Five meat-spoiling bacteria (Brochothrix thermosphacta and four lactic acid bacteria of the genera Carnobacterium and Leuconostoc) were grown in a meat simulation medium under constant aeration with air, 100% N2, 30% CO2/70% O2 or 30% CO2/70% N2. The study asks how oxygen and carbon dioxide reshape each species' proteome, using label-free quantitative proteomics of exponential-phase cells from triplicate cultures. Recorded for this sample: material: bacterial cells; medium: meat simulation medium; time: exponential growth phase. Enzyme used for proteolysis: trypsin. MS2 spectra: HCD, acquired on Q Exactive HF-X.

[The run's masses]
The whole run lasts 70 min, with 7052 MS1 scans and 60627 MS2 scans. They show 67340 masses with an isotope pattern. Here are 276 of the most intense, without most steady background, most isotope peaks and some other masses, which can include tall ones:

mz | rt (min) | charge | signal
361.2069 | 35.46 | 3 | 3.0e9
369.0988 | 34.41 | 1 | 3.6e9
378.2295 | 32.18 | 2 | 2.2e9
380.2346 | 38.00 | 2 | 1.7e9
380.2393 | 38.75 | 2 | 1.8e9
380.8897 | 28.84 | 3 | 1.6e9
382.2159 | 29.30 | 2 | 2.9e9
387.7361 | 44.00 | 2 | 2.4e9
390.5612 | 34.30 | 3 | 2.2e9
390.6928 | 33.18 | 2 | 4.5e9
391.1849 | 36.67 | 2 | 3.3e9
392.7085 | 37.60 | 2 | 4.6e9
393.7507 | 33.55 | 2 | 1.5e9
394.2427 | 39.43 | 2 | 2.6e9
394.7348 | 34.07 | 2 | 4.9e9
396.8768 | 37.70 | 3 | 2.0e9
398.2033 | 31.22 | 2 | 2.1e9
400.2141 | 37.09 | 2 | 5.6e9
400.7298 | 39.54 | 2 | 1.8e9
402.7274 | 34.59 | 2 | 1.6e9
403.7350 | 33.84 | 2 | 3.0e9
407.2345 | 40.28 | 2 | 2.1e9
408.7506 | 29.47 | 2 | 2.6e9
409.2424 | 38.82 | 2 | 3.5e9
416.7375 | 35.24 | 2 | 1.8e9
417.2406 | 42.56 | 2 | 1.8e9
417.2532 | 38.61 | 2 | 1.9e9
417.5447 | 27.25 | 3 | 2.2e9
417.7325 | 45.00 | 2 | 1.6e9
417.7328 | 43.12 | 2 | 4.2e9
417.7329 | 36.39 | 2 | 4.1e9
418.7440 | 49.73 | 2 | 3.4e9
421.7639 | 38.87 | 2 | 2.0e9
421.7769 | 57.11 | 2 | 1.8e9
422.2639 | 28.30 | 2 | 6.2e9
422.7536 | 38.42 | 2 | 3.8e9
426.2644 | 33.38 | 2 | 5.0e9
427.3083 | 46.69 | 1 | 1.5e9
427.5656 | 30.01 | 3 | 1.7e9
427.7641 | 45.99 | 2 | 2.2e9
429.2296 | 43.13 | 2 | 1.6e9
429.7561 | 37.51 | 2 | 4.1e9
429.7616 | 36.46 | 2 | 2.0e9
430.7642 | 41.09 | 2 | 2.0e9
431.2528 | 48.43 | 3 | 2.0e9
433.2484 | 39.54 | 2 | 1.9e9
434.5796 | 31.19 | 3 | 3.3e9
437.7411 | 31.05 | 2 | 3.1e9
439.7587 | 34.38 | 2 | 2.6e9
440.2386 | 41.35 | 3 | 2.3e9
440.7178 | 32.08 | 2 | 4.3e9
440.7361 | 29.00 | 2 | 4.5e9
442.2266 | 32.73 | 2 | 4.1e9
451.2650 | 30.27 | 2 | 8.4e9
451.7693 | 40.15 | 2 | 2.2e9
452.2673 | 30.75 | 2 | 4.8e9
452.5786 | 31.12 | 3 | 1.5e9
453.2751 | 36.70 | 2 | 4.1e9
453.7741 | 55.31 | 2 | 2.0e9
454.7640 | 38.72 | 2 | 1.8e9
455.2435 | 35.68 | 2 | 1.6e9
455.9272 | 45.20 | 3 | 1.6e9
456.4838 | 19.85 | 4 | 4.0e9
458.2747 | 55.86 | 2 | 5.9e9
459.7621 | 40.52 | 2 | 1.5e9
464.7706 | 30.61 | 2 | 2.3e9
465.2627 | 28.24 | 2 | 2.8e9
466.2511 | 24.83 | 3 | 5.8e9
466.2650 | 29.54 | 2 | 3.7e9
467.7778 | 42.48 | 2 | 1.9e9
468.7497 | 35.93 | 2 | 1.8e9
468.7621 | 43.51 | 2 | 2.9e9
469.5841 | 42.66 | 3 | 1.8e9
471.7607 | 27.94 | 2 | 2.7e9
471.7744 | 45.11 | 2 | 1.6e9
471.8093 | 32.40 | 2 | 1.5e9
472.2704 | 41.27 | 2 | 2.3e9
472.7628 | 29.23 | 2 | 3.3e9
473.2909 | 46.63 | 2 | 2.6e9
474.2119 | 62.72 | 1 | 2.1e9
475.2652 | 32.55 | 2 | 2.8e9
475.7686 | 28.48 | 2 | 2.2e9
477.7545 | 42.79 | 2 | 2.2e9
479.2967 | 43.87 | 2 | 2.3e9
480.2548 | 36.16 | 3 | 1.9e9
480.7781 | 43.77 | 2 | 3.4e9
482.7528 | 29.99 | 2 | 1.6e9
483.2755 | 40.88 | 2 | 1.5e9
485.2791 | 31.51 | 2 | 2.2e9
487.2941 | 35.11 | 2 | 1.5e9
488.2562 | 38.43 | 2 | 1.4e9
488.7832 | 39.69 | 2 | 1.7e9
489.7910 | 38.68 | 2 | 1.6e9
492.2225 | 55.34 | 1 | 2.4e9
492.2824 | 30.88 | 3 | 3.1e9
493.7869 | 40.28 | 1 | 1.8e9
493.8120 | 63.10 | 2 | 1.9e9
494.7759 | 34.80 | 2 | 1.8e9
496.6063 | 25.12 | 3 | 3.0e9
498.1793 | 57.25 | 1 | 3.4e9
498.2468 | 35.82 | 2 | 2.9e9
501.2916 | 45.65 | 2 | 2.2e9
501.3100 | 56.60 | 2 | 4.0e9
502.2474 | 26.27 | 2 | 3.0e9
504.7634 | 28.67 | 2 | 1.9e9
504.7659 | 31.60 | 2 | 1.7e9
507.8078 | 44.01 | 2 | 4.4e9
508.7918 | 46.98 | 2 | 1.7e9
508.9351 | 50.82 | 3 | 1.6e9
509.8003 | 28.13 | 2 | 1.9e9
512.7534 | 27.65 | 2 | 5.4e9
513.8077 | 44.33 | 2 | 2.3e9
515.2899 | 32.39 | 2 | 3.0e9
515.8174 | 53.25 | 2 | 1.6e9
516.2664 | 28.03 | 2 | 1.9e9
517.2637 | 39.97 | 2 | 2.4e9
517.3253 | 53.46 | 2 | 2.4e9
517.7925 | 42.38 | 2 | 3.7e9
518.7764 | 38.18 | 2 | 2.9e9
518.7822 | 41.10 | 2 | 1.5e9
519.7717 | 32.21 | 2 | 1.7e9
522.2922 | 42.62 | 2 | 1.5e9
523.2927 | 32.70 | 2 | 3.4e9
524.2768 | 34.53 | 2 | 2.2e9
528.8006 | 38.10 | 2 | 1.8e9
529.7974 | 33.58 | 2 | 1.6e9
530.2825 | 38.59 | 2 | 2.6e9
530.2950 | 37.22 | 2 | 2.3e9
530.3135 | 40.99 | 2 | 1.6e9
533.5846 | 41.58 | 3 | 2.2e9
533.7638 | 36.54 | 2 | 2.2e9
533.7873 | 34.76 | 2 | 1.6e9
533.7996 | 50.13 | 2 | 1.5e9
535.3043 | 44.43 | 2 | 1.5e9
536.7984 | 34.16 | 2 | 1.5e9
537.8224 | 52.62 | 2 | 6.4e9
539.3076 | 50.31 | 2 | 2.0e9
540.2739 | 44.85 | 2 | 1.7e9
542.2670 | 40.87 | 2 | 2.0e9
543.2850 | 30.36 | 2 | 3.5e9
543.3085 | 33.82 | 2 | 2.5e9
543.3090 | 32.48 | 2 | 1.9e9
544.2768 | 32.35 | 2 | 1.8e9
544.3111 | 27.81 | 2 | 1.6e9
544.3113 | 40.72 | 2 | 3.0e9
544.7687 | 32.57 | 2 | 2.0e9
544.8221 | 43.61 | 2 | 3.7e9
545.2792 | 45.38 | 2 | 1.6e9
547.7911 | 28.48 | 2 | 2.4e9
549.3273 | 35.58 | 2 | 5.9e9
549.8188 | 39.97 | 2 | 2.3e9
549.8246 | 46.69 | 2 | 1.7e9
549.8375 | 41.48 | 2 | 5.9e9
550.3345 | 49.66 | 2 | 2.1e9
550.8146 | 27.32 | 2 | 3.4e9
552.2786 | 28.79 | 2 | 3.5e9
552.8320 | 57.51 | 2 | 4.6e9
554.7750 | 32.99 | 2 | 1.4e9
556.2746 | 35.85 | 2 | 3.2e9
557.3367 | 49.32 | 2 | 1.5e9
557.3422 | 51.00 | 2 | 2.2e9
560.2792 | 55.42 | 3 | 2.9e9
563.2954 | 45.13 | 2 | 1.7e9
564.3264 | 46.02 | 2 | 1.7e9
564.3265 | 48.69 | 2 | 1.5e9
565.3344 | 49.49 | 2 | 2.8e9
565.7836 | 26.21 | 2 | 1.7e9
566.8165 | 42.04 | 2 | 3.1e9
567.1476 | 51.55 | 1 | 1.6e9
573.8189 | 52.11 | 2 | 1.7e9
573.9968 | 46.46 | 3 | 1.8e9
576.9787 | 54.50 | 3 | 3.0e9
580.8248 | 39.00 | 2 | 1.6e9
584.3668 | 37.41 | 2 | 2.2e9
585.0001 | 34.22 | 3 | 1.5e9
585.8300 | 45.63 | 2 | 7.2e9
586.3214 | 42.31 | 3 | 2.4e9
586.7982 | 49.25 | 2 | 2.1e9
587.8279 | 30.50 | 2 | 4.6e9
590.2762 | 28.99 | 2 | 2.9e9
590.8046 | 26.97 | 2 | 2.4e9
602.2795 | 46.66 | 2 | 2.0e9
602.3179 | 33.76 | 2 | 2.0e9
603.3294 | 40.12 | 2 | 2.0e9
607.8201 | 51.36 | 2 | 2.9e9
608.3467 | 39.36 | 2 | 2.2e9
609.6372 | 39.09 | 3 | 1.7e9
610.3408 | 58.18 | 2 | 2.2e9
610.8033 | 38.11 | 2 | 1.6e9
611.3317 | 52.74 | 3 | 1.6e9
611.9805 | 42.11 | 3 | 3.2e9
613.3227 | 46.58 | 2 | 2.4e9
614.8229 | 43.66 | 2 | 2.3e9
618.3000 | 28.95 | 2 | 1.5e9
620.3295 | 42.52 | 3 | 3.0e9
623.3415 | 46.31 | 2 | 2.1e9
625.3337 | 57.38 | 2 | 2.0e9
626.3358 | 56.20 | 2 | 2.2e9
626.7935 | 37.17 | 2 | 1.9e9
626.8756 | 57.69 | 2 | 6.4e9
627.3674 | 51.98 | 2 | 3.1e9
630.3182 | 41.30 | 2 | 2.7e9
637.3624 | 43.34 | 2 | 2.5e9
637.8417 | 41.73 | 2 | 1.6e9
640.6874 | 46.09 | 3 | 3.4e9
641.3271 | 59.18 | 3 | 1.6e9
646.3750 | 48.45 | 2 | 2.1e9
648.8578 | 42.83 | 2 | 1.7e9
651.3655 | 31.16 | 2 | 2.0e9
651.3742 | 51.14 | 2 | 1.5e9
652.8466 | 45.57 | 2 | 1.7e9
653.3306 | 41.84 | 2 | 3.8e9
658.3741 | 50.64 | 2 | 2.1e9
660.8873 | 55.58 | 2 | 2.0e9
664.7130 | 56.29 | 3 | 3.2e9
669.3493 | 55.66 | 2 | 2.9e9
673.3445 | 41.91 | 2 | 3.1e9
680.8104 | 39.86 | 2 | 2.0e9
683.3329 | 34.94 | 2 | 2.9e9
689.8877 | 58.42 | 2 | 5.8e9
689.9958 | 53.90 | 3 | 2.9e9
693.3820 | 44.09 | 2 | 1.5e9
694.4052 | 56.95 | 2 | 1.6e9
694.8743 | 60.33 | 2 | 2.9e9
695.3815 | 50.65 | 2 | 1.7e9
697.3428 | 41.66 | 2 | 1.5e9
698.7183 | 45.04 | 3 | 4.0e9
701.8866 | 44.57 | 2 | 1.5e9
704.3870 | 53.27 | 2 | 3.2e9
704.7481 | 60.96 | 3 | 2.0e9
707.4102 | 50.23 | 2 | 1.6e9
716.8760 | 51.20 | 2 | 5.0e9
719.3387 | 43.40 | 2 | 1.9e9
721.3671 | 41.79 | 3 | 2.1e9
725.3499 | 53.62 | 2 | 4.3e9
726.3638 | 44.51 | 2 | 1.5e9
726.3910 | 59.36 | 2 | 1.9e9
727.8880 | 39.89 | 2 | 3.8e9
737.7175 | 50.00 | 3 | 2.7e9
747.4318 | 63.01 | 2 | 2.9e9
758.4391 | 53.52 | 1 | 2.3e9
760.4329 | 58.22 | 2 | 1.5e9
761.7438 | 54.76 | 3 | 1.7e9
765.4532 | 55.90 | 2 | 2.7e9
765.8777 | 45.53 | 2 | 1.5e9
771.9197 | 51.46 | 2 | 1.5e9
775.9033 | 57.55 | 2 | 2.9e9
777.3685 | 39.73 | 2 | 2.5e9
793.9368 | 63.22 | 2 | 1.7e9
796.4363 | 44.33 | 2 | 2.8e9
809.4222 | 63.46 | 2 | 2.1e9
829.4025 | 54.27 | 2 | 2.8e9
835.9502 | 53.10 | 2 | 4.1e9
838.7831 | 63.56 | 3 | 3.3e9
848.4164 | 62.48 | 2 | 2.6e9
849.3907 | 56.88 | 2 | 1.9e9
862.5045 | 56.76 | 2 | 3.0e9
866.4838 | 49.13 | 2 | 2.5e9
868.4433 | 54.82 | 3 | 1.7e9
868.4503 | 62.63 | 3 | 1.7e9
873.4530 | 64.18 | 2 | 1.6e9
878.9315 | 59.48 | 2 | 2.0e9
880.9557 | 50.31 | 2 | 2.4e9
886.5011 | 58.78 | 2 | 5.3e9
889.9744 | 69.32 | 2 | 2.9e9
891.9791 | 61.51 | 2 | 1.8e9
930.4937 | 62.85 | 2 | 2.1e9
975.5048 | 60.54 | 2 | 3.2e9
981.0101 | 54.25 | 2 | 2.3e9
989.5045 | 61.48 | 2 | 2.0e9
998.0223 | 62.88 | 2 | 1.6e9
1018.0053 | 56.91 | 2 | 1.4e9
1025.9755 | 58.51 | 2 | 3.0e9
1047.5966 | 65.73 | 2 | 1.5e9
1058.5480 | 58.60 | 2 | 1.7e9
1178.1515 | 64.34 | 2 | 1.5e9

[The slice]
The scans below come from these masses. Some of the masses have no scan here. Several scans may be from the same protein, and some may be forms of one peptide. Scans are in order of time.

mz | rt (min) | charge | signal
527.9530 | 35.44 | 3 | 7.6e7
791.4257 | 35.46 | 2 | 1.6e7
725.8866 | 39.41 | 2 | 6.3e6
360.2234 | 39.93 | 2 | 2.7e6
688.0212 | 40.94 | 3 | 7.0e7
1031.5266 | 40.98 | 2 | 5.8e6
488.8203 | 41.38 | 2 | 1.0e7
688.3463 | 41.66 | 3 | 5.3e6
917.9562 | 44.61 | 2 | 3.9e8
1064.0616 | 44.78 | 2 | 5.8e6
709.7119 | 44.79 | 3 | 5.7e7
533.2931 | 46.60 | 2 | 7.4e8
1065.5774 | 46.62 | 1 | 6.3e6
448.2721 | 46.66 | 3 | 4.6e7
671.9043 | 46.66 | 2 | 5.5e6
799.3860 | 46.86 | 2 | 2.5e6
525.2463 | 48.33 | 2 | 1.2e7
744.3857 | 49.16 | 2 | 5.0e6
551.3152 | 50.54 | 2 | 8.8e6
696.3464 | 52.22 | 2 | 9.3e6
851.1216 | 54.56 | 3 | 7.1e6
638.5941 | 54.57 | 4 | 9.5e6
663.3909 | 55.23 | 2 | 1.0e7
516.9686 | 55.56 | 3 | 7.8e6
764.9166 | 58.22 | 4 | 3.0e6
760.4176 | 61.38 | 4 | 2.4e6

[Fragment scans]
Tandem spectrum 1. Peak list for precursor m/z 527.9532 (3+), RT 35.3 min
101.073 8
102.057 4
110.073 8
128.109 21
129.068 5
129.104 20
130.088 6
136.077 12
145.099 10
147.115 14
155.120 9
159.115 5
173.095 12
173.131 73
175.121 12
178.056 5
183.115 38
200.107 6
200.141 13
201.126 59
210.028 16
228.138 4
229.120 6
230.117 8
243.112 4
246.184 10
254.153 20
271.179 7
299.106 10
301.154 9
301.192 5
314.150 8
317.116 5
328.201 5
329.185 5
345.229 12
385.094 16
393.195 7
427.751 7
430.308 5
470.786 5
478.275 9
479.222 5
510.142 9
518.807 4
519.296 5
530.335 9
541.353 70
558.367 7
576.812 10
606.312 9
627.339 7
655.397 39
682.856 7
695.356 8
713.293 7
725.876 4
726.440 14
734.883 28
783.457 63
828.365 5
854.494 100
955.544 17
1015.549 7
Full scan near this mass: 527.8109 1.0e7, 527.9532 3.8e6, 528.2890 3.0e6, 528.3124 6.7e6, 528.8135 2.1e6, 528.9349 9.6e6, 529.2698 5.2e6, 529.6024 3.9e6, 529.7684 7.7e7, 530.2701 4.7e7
First choice: LSQTHGDEGVQAIVK 99%
Ions assigned:
101.073	immonium Q
102.057	immonium E
110.073	immonium H
129.104	y1-H2O
130.088	y1-NH3
147.115	y1
173.131	a2
183.115	b2-H2O
201.126	b2
246.184	y2
301.192	a3
329.185	b3
430.308	y4
558.367	y5
576.812	y11++
606.312	b6-H2O
627.339	y12++
682.856	y13-NH3++
725.876	y14-H2O++
734.883	y14++
1015.549	y10

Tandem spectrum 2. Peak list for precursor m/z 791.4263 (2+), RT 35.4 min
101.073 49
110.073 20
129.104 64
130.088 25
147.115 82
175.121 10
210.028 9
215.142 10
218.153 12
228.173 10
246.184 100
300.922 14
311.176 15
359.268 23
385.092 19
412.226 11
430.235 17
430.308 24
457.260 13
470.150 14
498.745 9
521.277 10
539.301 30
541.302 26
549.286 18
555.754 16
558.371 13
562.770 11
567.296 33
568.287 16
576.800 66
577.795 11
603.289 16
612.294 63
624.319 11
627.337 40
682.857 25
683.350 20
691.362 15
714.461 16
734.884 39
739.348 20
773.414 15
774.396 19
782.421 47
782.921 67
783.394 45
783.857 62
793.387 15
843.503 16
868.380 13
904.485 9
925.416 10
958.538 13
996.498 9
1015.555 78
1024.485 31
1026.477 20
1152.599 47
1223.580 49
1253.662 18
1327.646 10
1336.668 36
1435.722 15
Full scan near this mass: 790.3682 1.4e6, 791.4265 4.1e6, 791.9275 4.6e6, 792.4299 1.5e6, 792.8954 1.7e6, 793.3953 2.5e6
The same neutral mass as scan 1, at another charge and at about the same time. Recurring here: scan 1's y1, y2, y4, y5, y10, y12++ and y14++.
First choice: LSQTHGDEGVQAIVK 99%
Ions assigned:
101.073	immonium Q
110.073	immonium H
129.104	y1-H2O
130.088	y1-NH3
147.115	y1
228.173	y2-H2O
246.184	y2
311.176	b3-H2O
359.268	y3
412.226	b4-H2O
430.235	b4
430.308	y4
539.301	a5
549.286	b5-H2O
558.371	y5
567.296	b5
603.289	b12-H2O++
612.294	b12++
624.319	b6
627.337	y12++
682.857	y13-NH3++
691.362	y13++
714.461	y7
734.884	y14++
739.348	b7
782.421	precursor-H2O++
782.921	precursor-H2O++ isotope
843.503	y8
925.416	b9
958.538	y9
1015.555	y10
1024.485	b10
1223.580	b12
1253.662	y12
1336.668	b13

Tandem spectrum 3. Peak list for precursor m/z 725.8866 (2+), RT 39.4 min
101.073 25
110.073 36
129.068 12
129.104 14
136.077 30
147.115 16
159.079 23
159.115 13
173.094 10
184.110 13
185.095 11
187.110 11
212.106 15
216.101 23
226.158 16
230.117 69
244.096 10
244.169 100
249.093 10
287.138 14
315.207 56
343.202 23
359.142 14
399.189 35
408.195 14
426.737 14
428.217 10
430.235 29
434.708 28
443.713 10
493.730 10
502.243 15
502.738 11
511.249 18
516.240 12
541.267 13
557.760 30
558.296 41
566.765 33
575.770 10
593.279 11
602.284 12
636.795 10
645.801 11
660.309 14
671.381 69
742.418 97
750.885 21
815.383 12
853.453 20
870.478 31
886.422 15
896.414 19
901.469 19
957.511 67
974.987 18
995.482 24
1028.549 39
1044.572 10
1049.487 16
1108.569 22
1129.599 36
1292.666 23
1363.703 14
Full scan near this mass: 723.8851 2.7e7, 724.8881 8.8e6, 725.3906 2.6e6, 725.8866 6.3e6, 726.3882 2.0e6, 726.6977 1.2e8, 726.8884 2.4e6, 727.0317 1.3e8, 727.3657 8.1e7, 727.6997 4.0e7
First choice: TGAILVDM[+15.9949]TTSTPK 99%
Ions assigned:
129.104	y1-H2O
147.115	y1
159.079	b2
212.106	b3-H2O
226.158	y2-H2O
230.117	b3
244.169	y2
343.202	b4
896.414	y8
995.482	y9
1044.572	y10-CH4SO
1108.569	y10
Probable second peptide in the scan: AGTM[+15.9949]TTVHAYTASQALQDAPK/3 at m/z 726.70, with b2 129.068, y3 315.207, y4 430.235, y5 558.296, y6 671.381, y7 742.418, b8 815.383, y8 870.478, b9 886.422, y9 957.511, y10 1028.549, b10 1049.487, y11 1129.599, y12 1292.666, y13 1363.703

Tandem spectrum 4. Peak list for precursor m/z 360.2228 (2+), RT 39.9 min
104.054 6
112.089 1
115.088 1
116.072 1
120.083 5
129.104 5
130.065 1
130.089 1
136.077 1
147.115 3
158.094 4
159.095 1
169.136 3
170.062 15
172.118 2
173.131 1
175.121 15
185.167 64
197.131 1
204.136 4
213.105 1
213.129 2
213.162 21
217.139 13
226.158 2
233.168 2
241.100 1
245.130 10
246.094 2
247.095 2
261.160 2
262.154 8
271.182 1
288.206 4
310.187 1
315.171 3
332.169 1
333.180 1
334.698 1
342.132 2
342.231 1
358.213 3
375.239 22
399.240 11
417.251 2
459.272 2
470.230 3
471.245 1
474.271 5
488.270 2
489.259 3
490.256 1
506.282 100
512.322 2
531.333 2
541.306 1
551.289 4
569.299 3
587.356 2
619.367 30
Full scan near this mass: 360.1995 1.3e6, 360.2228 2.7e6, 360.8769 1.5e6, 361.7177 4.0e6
First choice: none found

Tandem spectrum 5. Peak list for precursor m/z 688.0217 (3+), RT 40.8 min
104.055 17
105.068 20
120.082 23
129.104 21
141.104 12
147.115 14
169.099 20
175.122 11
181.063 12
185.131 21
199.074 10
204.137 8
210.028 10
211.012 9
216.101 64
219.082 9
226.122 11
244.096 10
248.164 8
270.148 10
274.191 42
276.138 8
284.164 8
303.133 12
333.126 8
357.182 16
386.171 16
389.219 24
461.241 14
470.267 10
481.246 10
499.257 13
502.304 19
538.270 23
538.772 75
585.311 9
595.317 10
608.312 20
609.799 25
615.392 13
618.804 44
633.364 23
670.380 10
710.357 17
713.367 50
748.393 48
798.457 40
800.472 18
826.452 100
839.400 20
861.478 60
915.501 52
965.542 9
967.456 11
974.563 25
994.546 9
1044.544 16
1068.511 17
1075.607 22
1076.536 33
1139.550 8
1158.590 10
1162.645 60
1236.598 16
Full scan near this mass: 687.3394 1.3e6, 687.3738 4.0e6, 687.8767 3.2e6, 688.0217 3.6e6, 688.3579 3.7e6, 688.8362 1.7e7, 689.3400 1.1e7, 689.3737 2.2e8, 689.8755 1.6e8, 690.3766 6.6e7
First choice: ARELDAGLPATQETFNSNK 99%
Ions assigned:
120.082	immonium F
129.104	y1-H2O
147.115	y1
244.096	int(DAG)
270.148	int(PAT)
357.182	int(LDAG)
585.311	b5
609.799	y11-H2O++
618.804	y11++
710.357	y6
713.367	b7
798.457	a8
826.452	b8
839.400	y7
967.456	y8
994.546	b10
1068.511	y9
1139.550	y10
1236.598	y11

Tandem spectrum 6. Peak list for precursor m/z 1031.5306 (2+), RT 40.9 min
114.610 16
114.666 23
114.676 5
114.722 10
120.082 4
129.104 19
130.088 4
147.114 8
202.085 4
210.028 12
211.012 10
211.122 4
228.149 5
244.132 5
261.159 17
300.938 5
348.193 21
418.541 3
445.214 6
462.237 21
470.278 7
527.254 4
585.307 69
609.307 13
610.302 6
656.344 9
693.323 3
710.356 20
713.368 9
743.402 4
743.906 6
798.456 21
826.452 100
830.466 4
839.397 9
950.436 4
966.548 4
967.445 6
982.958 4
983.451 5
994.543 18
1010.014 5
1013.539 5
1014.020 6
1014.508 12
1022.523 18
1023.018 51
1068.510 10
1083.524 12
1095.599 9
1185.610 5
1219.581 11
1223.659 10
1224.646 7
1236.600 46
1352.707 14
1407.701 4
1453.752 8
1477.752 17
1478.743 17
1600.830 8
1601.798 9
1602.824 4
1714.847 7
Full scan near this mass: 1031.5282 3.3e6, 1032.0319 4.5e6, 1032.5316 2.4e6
Same neutral mass as scan 5, in a different charge state and at about the same time. The peaks in common include that scan's b7, b8, b10, y1, y6, y7, y9 and y11.
First choice: ARELDAGLPATQETFNSNK 99%
Ions assigned:
120.082	immonium F
129.104	y1-H2O
130.088	y1-NH3
147.114	y1
202.085	int(NS)
211.122	b2-NH3
228.149	b2
244.132	y2-NH3
261.159	y2
348.193	y3
445.214	y4-NH3
462.237	y4
470.278	b4
527.254	int(PATQE)
585.307	b5
609.307	y5
656.344	b6
693.323	y6-NH3
710.356	y6
713.368	b7
798.456	a8
826.452	b8
839.397	y7
950.436	y8-NH3
966.548	a10
994.543	b10
1022.523	precursor-H2O++
1023.018	precursor-NH3++
1068.510	y9
1095.599	b11
1219.581	y11-NH3
1223.659	b12
1236.600	y11
1352.707	b13
1453.752	b14
1477.752	y14
1478.743	y14 isotope
1600.830	b15
1714.847	b16

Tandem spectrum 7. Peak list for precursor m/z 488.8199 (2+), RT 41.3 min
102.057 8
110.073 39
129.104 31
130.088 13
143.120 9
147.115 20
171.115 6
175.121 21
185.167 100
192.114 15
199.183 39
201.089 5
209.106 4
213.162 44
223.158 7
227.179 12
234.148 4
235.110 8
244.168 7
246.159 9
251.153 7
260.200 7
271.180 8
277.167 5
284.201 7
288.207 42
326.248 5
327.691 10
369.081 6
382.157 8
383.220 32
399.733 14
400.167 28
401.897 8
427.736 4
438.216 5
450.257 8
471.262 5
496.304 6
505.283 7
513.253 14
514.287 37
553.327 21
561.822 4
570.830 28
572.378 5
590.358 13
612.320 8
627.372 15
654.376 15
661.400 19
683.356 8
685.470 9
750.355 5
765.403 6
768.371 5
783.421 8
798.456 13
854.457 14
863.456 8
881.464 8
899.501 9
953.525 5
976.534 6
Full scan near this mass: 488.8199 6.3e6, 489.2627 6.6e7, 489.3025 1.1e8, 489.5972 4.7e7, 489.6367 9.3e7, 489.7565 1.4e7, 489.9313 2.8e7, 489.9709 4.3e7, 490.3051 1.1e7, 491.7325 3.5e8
First choice: YKLIALGAK 50%
Ions assigned:
130.088	y1-NH3
147.115	y1
251.153	b4-NH3++
572.378	y6
685.470	y7

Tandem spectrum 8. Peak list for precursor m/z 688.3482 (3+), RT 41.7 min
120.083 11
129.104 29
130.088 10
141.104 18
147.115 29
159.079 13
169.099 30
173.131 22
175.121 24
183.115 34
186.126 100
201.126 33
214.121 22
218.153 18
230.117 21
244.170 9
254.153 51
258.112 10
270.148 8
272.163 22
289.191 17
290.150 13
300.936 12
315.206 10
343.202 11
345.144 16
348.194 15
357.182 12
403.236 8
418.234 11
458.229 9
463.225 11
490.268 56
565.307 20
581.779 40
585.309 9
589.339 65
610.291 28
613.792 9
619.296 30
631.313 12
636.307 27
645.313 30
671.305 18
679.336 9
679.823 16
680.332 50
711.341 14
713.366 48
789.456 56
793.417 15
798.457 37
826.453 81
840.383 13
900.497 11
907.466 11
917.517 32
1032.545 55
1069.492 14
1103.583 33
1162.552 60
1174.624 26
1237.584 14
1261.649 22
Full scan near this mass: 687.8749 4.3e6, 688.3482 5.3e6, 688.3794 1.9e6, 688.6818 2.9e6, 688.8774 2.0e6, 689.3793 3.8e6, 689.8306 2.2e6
Compared with scan 6, this peptide measures about 0.98 Da heavier. Recurring here: that scan's b5, b7, b8, y1 and y3. Moved by the same mass: scan 6's y4 to 463.225, y5 to 610.291, y6 to 711.341, y7 to 840.383, y9 to 1069.492.
First choice: ARELDAGLPATQETFN[+0.9840]SNK 90% / ARELDAGLPATQETFNSN[+0.9840]K 5%
The fragments leave the site open.
Ions assigned for the leading candidate:
120.083	immonium F
129.104	y1-H2O
130.088	y1-NH3
147.115	y1
270.148	int(PAT)
348.194	y3
357.182	int(LDAG)
463.225	y4
585.309	b5
610.291	y5
619.296	y11++
711.341	y6
713.366	b7
798.457	a8
826.453	b8
840.383	y7
1069.492	y9
1237.584	y11

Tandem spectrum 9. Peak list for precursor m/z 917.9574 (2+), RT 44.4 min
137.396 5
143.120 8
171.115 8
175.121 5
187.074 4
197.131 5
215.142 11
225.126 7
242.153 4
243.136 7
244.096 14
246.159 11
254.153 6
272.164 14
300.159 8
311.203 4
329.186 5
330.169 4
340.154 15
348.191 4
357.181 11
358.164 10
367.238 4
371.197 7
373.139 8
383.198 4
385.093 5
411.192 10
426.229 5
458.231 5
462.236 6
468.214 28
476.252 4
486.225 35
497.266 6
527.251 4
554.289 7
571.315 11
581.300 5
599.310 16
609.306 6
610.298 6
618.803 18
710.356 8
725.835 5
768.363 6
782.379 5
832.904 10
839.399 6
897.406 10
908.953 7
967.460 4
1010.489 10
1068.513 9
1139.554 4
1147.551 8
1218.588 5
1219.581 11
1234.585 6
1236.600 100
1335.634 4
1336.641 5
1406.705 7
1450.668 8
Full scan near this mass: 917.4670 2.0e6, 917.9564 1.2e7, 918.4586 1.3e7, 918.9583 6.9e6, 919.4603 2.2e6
Compared with scan 5, this peptide measures about 227.14 Da lighter. Recurring here: that scan's y6, y7, y8, y9, y10, y11 and y11++. Moved by the same mass: that scan's b5 to 358.164 (b3 here), b7 to 486.225 (b5 here), b8 to 599.310 (b6 here).
First choice: ELDAGLPATQETFNSNK 99%
Ions assigned:
143.120	int(GL-CO)
171.115	int(GL)
187.074	int(DA)
215.142	a2
225.126	b2-H2O
242.153	int(AGL)
243.136	b2
244.096	int(DAG)
300.159	int(LDA)
330.169	a3
340.154	b3-H2O
348.191	y3
357.181	int(LDAG)
358.164	b3
411.192	b4-H2O
458.231	a5
462.236	y4
468.214	b5-H2O
486.225	b5
527.251	int(PATQE)
571.315	a6
581.300	b6-H2O
599.310	b6
609.306	y5
618.803	y11++
710.356	y6
839.399	y7
908.953	precursor-H2O++
967.460	y8
1068.513	y9
1139.554	y10
1218.588	y11-H2O
1219.581	y11-NH3
1236.600	y11
1406.705	y13

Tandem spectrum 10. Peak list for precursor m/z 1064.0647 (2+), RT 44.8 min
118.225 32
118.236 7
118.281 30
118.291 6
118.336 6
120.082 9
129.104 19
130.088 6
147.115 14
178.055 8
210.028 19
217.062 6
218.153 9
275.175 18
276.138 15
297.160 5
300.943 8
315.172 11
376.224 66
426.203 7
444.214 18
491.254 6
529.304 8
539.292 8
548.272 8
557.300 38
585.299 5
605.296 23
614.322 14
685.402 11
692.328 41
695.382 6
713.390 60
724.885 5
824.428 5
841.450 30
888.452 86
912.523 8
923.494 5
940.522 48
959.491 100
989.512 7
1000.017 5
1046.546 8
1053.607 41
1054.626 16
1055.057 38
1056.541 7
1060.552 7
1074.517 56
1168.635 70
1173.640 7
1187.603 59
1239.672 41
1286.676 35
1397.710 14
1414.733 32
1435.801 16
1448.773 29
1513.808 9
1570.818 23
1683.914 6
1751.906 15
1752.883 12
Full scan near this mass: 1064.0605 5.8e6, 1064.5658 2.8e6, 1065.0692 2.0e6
First choice: KGEELGVQVIDAPVSGGDTGAK 99%
Ions assigned:
129.104	y1-H2O
130.088	y1-NH3
147.115	y1
218.153	y2
275.175	y3
297.160	b3-H2O
315.172	b3
376.224	y4
426.203	b4-H2O
444.214	b4
491.254	y5
529.304	a5
539.292	b5-H2O
548.272	y6
557.300	b5
585.299	y13-H2O++
605.296	y7
614.322	b6
692.328	y8
695.382	b7-H2O
713.390	b7
824.428	b8-NH3
841.450	b8
888.452	y10
912.523	a9
923.494	b9-NH3
940.522	b9
959.491	y11
1000.017	y21++
1053.607	b10
1055.057	precursor-H2O++
1074.517	y12
1168.635	b11
1187.603	y13
1239.672	b12
1286.676	y14
1397.710	y15-NH3
1414.733	y15
1435.801	b14
1513.808	y16
1570.818	y17
1683.914	y18
1751.906	b18

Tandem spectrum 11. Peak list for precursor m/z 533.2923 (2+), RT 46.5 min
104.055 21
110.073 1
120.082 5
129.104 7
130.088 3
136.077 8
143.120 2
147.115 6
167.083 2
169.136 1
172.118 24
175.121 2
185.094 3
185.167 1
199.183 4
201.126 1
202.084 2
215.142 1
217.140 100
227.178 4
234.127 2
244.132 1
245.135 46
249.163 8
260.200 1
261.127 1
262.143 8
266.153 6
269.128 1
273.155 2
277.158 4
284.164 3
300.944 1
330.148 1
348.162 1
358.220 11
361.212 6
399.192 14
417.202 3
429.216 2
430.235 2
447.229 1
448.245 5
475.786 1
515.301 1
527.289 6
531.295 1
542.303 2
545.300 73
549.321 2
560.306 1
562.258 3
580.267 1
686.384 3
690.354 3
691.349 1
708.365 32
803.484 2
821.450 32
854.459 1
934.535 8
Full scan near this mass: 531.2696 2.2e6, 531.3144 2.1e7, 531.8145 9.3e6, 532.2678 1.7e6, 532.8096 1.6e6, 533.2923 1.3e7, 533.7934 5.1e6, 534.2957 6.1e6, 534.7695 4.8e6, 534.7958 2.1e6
First choice: MLLYPSVDK 99%
Ions assigned:
104.055	immonium M
129.104	y1-H2O
130.088	y1-NH3
136.077	immonium Y
147.115	y1
167.083	int(PS-H2O)
185.094	int(PS)
199.183	int(LL-CO)
217.140	a2
227.178	int(LL)
244.132	y2-H2O
245.135	b2
249.163	int(LY-CO)
261.127	int(YP)
262.143	y2
266.153	int(PSV-H2O)
273.155	y5++
277.158	int(LY)
284.164	int(PSV)
330.148	int(YPS-H2O)
348.162	int(YPS)
358.220	b3
361.212	y3
399.192	int(PSVD)
430.235	y4-H2O
447.229	int(YPSV)
448.245	y4
527.289	y5-H2O
545.300	y5
690.354	y6-H2O
708.365	y6
821.450	y7
934.535	y8

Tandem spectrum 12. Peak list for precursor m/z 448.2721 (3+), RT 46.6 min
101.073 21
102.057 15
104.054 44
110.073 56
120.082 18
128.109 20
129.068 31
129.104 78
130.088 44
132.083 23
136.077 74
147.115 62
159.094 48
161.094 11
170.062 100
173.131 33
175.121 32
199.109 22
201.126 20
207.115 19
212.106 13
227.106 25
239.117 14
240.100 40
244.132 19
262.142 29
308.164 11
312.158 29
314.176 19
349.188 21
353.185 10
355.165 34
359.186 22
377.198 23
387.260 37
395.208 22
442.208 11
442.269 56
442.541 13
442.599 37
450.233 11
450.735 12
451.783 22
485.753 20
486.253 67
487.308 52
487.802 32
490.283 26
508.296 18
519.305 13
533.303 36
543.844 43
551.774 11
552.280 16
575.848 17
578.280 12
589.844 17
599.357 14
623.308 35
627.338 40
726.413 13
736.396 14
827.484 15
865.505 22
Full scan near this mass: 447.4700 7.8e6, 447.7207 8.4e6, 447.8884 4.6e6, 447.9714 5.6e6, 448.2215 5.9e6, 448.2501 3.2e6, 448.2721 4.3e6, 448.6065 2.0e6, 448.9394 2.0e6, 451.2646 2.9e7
First choice: QQLAELRPFIK 90%
Ions assigned:
101.073	a1
120.082	immonium F
129.104	y1-H2O
130.088	y1-NH3
147.115	y1
239.117	b2-H2O
240.100	b2-NH3
353.185	b3-NH3
387.260	y6++
442.269	precursor-H2O+++
442.599	precursor-NH3+++
451.783	y7++
533.303	b9-H2O++
543.844	y9++
552.280	b5-H2O
589.844	b10-H2O++
599.357	y10-NH3++

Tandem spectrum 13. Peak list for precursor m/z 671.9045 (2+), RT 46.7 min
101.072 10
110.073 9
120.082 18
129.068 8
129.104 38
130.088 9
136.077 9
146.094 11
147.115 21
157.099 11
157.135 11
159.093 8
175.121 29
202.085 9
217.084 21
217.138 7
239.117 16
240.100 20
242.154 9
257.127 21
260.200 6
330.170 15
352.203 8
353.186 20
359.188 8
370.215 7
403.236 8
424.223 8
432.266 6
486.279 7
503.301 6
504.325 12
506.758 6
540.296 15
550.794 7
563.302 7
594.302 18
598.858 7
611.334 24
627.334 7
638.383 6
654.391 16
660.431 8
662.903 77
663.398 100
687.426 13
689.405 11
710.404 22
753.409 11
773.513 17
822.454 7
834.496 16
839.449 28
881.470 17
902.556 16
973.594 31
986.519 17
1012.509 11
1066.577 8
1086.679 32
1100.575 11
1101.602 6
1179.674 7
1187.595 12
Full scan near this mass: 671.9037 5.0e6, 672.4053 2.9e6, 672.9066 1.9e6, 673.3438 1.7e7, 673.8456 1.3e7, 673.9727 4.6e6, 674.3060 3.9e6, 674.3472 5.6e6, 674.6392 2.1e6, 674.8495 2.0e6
First choice: QQLAELRPFIK 99%
Ions assigned:
101.072	a1
120.082	immonium F
129.104	y1-H2O
130.088	y1-NH3
147.115	y1
239.117	b2-H2O
240.100	b2-NH3
257.127	b2
260.200	y2
352.203	b3-H2O
353.186	b3-NH3
370.215	b3
424.223	b4-NH3
504.325	y4
660.431	y5
662.903	precursor-H2O++
773.513	y6
822.454	b7-NH3
902.556	y7
973.594	y8
1066.577	b9-NH3
1086.679	y9
1179.674	b10-NH3

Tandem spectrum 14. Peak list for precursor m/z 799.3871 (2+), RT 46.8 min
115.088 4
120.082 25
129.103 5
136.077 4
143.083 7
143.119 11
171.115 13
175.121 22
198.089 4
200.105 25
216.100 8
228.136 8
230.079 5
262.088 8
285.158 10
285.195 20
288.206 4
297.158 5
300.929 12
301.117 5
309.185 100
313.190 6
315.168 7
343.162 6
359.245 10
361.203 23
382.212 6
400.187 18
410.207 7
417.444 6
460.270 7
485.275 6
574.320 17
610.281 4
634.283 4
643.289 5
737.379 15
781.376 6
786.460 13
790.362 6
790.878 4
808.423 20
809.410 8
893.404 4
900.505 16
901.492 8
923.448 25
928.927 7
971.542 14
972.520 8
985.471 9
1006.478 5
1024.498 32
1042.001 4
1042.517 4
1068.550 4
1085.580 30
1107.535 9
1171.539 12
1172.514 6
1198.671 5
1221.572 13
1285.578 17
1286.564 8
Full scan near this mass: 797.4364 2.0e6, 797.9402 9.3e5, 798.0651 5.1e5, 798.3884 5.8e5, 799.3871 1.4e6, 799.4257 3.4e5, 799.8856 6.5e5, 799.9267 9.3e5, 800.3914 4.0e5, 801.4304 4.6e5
First choice: AAGLNM[+15.9949]TDAYNVWR 99%
Ions assigned:
115.088	a2
136.077	immonium Y
143.083	b2
175.121	y1
200.105	b3
285.158	int(GLN)
285.195	a4
313.190	b4
361.203	y2
410.207	b5-NH3
460.270	y3
574.320	y4
634.283	y10-H2O++
643.289	y10++
737.379	y5
790.362	b8
790.878	precursor-NH3++
808.423	y6
923.448	y7
1006.478	y8-H2O
1024.498	y8
1107.535	y9-CH4SO
1171.539	y9
1221.572	y10-CH4SO
1285.578	y10

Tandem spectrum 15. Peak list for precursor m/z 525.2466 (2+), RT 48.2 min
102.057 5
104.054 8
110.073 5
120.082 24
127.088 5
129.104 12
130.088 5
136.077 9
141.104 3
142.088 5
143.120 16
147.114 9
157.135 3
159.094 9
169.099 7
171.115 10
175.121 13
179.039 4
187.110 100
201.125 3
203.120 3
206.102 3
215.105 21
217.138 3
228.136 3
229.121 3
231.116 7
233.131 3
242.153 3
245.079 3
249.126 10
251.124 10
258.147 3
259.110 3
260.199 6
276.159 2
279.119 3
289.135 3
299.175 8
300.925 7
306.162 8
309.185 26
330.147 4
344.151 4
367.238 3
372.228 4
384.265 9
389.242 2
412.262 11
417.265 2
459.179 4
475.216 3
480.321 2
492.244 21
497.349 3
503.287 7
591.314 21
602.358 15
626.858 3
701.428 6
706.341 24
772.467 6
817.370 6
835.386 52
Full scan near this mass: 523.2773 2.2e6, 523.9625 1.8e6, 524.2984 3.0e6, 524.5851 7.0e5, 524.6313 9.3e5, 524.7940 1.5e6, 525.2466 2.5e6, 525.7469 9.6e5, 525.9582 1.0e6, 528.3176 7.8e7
First choice: DVEDVWMR 99%
Ions assigned:
102.057	immonium E
104.054	immonium M
159.094	immonium W
175.121	y1
187.110	a2
201.125	int(VE-CO)
215.105	b2
229.121	int(VE)
245.079	int(ED)
289.135	y2-NH3
306.162	y2
344.151	b3
459.179	b4
475.216	y3-NH3
492.244	y3
591.314	y4
706.341	y5
817.370	y6-H2O
835.386	y6

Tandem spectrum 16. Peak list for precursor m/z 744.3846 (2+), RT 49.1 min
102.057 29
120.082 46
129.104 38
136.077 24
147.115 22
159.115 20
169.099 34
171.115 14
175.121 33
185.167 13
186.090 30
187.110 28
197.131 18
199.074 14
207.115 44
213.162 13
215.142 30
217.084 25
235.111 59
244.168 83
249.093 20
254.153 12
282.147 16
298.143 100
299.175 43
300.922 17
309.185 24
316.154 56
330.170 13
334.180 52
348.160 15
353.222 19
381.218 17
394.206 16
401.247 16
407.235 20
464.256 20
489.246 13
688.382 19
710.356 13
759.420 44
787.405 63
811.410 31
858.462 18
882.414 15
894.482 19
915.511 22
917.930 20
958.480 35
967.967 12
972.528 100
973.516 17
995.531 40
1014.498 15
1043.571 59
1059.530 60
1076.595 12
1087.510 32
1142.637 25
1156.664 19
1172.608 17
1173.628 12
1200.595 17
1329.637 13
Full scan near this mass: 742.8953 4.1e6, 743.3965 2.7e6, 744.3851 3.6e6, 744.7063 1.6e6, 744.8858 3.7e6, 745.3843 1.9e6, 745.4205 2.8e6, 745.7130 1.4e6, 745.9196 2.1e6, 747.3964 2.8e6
First choice: VSEITFTM[+15.9949]VGYPK 99%
Ions assigned:
102.057	immonium E
120.082	immonium F
129.104	y1-H2O
136.077	immonium Y
147.115	y1
159.115	a2
169.099	b2-H2O
187.110	b2
244.168	y2
298.143	b3-H2O
316.154	b3
330.170	int(SEI)
348.160	int(TM[+15.9949]V)
407.235	y3
464.256	y4
710.356	y6
811.410	y7
894.482	y8-CH4SO
958.480	y8
995.531	y9-CH4SO
1059.530	y9
1172.608	y10

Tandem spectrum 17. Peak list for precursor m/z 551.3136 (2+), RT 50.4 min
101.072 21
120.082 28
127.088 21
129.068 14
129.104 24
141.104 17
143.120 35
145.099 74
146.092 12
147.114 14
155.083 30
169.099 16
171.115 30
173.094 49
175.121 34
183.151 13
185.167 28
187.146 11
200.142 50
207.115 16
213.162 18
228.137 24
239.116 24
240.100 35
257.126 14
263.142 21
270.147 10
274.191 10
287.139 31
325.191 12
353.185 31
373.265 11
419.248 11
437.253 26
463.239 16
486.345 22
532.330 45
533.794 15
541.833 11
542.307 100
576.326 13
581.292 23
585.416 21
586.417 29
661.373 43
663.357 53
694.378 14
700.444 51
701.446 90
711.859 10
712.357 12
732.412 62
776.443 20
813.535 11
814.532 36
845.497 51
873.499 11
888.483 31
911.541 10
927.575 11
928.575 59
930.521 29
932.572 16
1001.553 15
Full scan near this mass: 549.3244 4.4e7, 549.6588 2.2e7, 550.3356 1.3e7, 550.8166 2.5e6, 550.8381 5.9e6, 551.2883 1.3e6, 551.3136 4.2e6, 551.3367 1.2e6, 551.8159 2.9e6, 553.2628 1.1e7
Compared with scan 13, the neutral mass is about 241.18 Da lighter. Recurring here: scan 13's b2. Shifted by that mass: scan 13's y4 to 263.142 (y2 here), y5 to 419.248 (y3 here), y6 to 532.330 (y4 here), y7 to 661.373 (y5 here), y8 to 732.412 (y6 here).
First choice: QQLAELRPF 99%
Ions assigned:
101.072	a1
120.082	immonium F
239.116	b2-H2O
240.100	b2-NH3
257.126	b2
263.142	y2
353.185	b3-NH3
419.248	y3
532.330	y4
542.307	precursor-H2O++
661.373	y5
732.412	y6
845.497	y7

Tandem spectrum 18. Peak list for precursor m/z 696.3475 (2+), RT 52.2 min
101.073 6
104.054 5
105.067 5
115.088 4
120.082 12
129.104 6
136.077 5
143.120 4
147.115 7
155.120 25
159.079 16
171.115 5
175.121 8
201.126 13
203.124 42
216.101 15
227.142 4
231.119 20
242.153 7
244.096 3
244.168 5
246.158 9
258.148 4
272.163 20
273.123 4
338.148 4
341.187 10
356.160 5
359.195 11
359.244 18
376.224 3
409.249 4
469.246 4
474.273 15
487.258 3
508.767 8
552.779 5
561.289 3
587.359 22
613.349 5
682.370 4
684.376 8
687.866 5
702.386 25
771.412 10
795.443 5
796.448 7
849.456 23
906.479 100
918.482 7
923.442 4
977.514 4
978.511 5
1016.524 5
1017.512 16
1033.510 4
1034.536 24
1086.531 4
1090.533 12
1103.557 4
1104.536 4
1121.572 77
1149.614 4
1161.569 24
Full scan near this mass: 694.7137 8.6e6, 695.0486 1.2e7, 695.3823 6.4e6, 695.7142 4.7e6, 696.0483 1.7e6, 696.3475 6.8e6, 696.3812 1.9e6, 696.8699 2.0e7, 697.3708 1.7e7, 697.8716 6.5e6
First choice: VMAGDFSAGFYVK 99%
Ions assigned:
104.054	immonium M
120.082	immonium F
129.104	y1-H2O
136.077	immonium Y
147.115	y1
203.124	a2
216.101	int(SAG)
231.119	b2
244.096	int(AGD)
409.249	y3
684.376	y6
771.412	y7
918.482	y8
1033.510	y9
1090.533	y10
1161.569	y11
Probable second peptide in the scan: TGISQGFDIDIAR/2 at m/z 696.87, with b2 159.079, y1 175.121, y2 246.158, b3 272.163, b4 359.195, y3 359.244, y4 474.273, b5 487.258, y5 587.359, y6 702.386, y7 849.456, y8 906.479, y9 1034.536, y10 1121.572

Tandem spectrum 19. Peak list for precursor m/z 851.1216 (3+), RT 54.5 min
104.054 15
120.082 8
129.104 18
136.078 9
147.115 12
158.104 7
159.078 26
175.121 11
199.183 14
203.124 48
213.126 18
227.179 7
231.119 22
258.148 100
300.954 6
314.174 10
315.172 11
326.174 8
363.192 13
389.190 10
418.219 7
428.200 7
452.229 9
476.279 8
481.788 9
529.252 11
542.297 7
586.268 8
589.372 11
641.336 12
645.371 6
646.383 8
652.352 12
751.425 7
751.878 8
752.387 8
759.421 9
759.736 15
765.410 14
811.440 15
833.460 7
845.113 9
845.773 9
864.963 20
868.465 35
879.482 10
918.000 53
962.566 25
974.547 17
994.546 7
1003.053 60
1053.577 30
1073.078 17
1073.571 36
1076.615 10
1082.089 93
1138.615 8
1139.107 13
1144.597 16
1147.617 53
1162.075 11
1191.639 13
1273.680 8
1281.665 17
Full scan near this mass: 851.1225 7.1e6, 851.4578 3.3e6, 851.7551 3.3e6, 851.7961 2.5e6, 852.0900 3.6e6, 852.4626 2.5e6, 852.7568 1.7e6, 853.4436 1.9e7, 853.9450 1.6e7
First choice: TGVMGTGIVNNLLHAGHQVTVYNR 99%
Ions assigned:
104.054	immonium M
136.078	immonium Y
159.078	b2
175.121	y1
199.183	int(LL-CO)
203.124	int(VM-CO)
227.179	int(LL)
231.119	int(VM)
258.148	b3
389.190	b4
428.200	b5-H2O
452.229	y3
529.252	b6-H2O
586.268	b7-H2O
641.336	y11++
652.352	y5
751.425	y6
765.410	y21+++
811.440	y14++
845.113	precursor-H2O+++
868.465	y15++
879.482	y7
918.000	y16++
974.547	y17++
994.546	y18-NH3++
1003.053	y18++
1053.577	y19++
1073.078	y20-H2O++
1073.571	y20-NH3++
1082.089	y20++
1138.615	y21-H2O++
1139.107	y21-NH3++
1144.597	y10
1147.617	y21++
1281.665	y11

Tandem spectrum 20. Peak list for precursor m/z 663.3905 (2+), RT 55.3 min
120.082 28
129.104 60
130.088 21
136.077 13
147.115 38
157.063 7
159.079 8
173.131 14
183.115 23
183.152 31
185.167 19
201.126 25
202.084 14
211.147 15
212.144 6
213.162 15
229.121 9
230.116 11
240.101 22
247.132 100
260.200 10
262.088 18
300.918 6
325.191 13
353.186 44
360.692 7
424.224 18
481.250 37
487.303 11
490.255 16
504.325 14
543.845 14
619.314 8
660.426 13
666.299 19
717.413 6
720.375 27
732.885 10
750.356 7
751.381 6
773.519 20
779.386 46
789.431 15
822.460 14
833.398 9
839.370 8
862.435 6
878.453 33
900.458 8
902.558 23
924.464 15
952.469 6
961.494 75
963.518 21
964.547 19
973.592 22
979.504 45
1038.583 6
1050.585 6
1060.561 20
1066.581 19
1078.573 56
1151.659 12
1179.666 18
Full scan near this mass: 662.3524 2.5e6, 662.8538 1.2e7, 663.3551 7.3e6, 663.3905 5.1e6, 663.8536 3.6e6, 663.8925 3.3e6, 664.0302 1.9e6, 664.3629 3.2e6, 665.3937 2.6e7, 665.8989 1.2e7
Relative to scan 13, the neutral mass is about 17.03 Da lighter. Recurring here: that scan's y1, y2, y4, y5, y6, y7 and y8. Shifted by that mass: that scan's b2 to 240.101, b3 to 353.186.
First choice: [-17.0265]-QQLAELRPFIK 99%
Ions assigned:
120.082	immonium F
129.104	y1-H2O
130.088	y1-NH3
147.115	y1
240.101	b2
260.200	y2
325.191	a3
353.186	b3
424.224	b4
487.303	y8++
504.325	y4
543.845	y9++
660.426	y5
773.519	y6
822.460	b7
902.558	y7
973.592	y8
1038.583	a9
1066.581	b9
1179.666	b10

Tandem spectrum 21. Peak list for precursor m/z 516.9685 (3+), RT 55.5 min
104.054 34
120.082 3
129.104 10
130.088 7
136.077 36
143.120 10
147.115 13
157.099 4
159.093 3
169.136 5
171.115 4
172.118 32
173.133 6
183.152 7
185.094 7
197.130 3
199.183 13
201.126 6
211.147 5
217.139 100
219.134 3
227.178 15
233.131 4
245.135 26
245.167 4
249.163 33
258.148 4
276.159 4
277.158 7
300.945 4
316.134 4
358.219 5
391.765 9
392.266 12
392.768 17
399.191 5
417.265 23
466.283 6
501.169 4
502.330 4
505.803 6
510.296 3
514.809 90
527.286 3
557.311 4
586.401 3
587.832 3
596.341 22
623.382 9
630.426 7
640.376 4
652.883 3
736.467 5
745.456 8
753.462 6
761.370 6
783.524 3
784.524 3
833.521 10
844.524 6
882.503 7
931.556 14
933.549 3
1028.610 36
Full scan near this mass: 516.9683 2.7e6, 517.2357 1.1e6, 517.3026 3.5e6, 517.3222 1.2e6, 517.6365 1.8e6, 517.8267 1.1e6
Against scan 11, this peptide measures about 483.31 Da heavier. Shared peaks include scan 11's b2, b3 and y1. Shifted by that mass, divided by the ion's charge: that scan's y2 to 745.456 (y6 here), y3 to 844.524 (y7 here), y4 to 931.556 (y8 here), y5 to 1028.610 (y9 here), y5++ to 514.809 (y9++ here).
First choice: MLLYPSVDKLLEK 99%
Ions assigned:
104.054	immonium M
129.104	y1-H2O
130.088	y1-NH3
136.077	immonium Y
147.115	y1
157.099	int(PS-CO)
185.094	int(PS)
199.183	int(LL-CO)
217.139	a2
227.178	int(LL)
245.135	b2
249.163	int(LY-CO)
258.148	y2-H2O
276.159	y2
277.158	int(LY)
358.219	b3
399.191	int(PSVD)
466.283	y8++
502.330	y4
505.803	y9-H2O++
514.809	y9++
527.286	int(PSVDK)
587.832	y10-NH3++
596.341	y10++
630.426	y5
640.376	int(PSVDKL)
652.883	y11++
745.456	y6
844.524	y7
931.556	y8
1028.610	y9

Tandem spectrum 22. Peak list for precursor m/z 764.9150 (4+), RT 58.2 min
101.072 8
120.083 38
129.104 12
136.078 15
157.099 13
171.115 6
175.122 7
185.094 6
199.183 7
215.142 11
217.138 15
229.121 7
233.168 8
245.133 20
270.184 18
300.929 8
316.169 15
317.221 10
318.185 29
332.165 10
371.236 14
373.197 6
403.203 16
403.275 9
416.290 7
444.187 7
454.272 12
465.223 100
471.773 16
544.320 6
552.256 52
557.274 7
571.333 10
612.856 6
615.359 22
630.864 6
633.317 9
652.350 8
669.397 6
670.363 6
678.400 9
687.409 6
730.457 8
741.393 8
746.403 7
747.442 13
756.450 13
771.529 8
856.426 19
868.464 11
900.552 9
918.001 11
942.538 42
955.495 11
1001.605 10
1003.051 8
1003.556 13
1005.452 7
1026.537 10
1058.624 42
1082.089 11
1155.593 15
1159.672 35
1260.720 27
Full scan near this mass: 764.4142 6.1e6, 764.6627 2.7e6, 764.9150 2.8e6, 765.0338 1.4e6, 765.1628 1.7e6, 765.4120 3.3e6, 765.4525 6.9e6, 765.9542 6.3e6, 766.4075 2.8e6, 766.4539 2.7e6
First choice: IGFIGTGVM[+15.9949]GTGIVNNLLHAGHQVTVYNR picked at isotope +2 90%
Ions assigned:
101.072	immonium Q
120.083	immonium F
136.078	immonium Y
171.115	b2
175.122	y1
318.185	b3
571.333	b6-H2O
652.350	y5
868.464	y15++
918.001	y16++
1003.051	y18++
1003.556	y18++ isotope
1082.089	y20++

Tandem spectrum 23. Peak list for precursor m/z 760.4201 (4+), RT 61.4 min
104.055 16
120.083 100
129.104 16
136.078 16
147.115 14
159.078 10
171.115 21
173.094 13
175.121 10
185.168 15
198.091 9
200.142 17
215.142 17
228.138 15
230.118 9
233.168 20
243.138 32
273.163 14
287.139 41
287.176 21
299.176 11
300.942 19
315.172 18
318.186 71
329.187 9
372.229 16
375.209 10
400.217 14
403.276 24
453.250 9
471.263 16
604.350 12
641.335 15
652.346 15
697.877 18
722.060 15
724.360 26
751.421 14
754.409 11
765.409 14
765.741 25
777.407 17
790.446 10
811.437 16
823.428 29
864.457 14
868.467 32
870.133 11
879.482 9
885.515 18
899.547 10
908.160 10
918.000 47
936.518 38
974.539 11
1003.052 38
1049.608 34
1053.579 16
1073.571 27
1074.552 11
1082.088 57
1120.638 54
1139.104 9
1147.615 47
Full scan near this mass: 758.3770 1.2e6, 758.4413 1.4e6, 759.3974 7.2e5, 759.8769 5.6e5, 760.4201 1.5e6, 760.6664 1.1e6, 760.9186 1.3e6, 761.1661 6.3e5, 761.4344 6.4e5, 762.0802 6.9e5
Relative to scan 19, the neutral mass is about 487.31 Da heavier. Recurring here: that scan's y15++, y16++, y17++, y18++, y19++, y20++, y21++ and y21+++.
First choice: IGFIGTGVMGTGIVNNLLHAGHQVTVYNR 90%
Ions assigned:
104.055	immonium M
120.083	immonium F
136.078	immonium Y
159.078	int(GT)
171.115	b2
175.121	y1
200.142	int(NL-CO)
228.138	int(NL)
315.172	int(GTGV)
318.186	b3
329.187	int(QVT)
375.209	int(GFIG)
641.335	y11++
652.346	y5
697.877	y12++
751.421	y6
765.409	y21+++
765.741	y21+++ isotope
811.437	y14++
868.467	y15++
870.133	y25+++
879.482	y7
918.000	y16++
974.539	y17++
1003.052	y18++
1053.579	y19++
1073.571	y20-NH3++
1082.088	y20++
1139.104	y21-NH3++
1147.615	y21++

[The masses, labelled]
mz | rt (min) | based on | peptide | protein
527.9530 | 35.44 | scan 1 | LSQTHGDEGVQAIVK | 2-hydroxy-3-oxopropionate reductase (A0A9Q3XSY8)
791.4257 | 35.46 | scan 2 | LSQTHGDEGVQAIVK | 2-hydroxy-3-oxopropionate reductase (A0A9Q3XSY8)
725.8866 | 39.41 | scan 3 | TGAILVDM[+15.9949]TTSTPK | 2-hydroxy-3-oxopropionate reductase (A0A9Q3XSY8)
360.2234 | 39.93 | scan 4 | unassigned | -
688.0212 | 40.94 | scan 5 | ARELDAGLPATQETFNSNK | rpoZ
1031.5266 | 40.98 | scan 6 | ARELDAGLPATQETFNSNK | rpoZ
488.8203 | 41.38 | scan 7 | YKLIALGAK (only a guess) | rpoZ, if the peptide is right
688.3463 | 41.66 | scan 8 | ARELDAGLPATQETFN[+0.9840]SNK (site uncertain) | rpoZ
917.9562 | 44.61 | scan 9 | ELDAGLPATQETFNSNK | rpoZ
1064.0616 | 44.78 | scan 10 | KGEELGVQVIDAPVSGGDTGAK | 2-hydroxy-3-oxopropionate reductase (A0A9Q3XSY8)
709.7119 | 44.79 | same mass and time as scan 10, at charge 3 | KGEELGVQVIDAPVSGGDTGAK | 2-hydroxy-3-oxopropionate reductase (A0A9Q3XSY8)
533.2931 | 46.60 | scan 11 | MLLYPSVDK | rpoZ
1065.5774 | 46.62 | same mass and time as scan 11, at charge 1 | MLLYPSVDK | rpoZ
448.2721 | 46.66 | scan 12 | QQLAELRPFIK | Site-specific DNA-methyltransferase (adenine-specific) (A0ABP2B1R7)
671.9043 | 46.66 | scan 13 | QQLAELRPFIK | Site-specific DNA-methyltransferase (adenine-specific) (A0ABP2B1R7)
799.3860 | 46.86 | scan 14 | AAGLNM[+15.9949]TDAYNVWR | 2-hydroxy-3-oxopropionate reductase (A0A9Q3XSY8)
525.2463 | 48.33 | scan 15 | DVEDVWMR | 2-hydroxy-3-oxopropionate reductase (A0A9Q3XSY8)
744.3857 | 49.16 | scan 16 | VSEITFTM[+15.9949]VGYPK | 2-hydroxy-3-oxopropionate reductase (A0A9Q3XSY8)
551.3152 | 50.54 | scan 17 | QQLAELRPF | Site-specific DNA-methyltransferase (adenine-specific) (A0ABP2B1R7)
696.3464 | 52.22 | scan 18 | VMAGDFSAGFYVK | 2-hydroxy-3-oxopropionate reductase (A0A9Q3XSY8)
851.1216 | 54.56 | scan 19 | TGVMGTGIVNNLLHAGHQVTVYNR | 2-hydroxy-3-oxopropionate reductase (A0A9Q3XSY8)
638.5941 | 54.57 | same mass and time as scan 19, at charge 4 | TGVMGTGIVNNLLHAGHQVTVYNR | 2-hydroxy-3-oxopropionate reductase (A0A9Q3XSY8)
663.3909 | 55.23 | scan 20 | [-17.0265]-QQLAELRPFIK | Site-specific DNA-methyltransferase (adenine-specific) (A0ABP2B1R7)
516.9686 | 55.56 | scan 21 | MLLYPSVDKLLEK | rpoZ
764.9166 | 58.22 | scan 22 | IGFIGTGVM[+15.9949]GTGIVNNLLHAGHQVTVYNR picked at isotope +2 | 2-hydroxy-3-oxopropionate reductase (A0A9Q3XSY8)
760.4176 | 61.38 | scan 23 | IGFIGTGVMGTGIVNNLLHAGHQVTVYNR | 2-hydroxy-3-oxopropionate reductase (A0A9Q3XSY8)

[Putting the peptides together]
- Scans 1, 2, 3, 10, 14, 15, 16, 18, 19, 22 and 23: 9 peptides of 2-hydroxy-3-oxopropionate reductase (C122C_0047, A0A9Q3XSY8). These scans cover residues 3-31, 56-76, 86-99, 107-128, 193-206, 222-234 and 267-281 of its 287 residues.
- Scans 5, 6, 8, 9, 11 and 21: 4 peptides of DNA-directed RNA polymerase subunit omega (rpoZ, A0AB35FXF4). These scans cover residues 1-13 and 28-46 of its 70 residues. Scan 7 may belong here too.
- Scans 12, 13, 17 and 20: 2 peptides of Site-specific DNA-methyltransferase (adenine-specific) (C122C_1919, A0ABP2B1R7). These scans cover residues 20-30 of its 54 residues.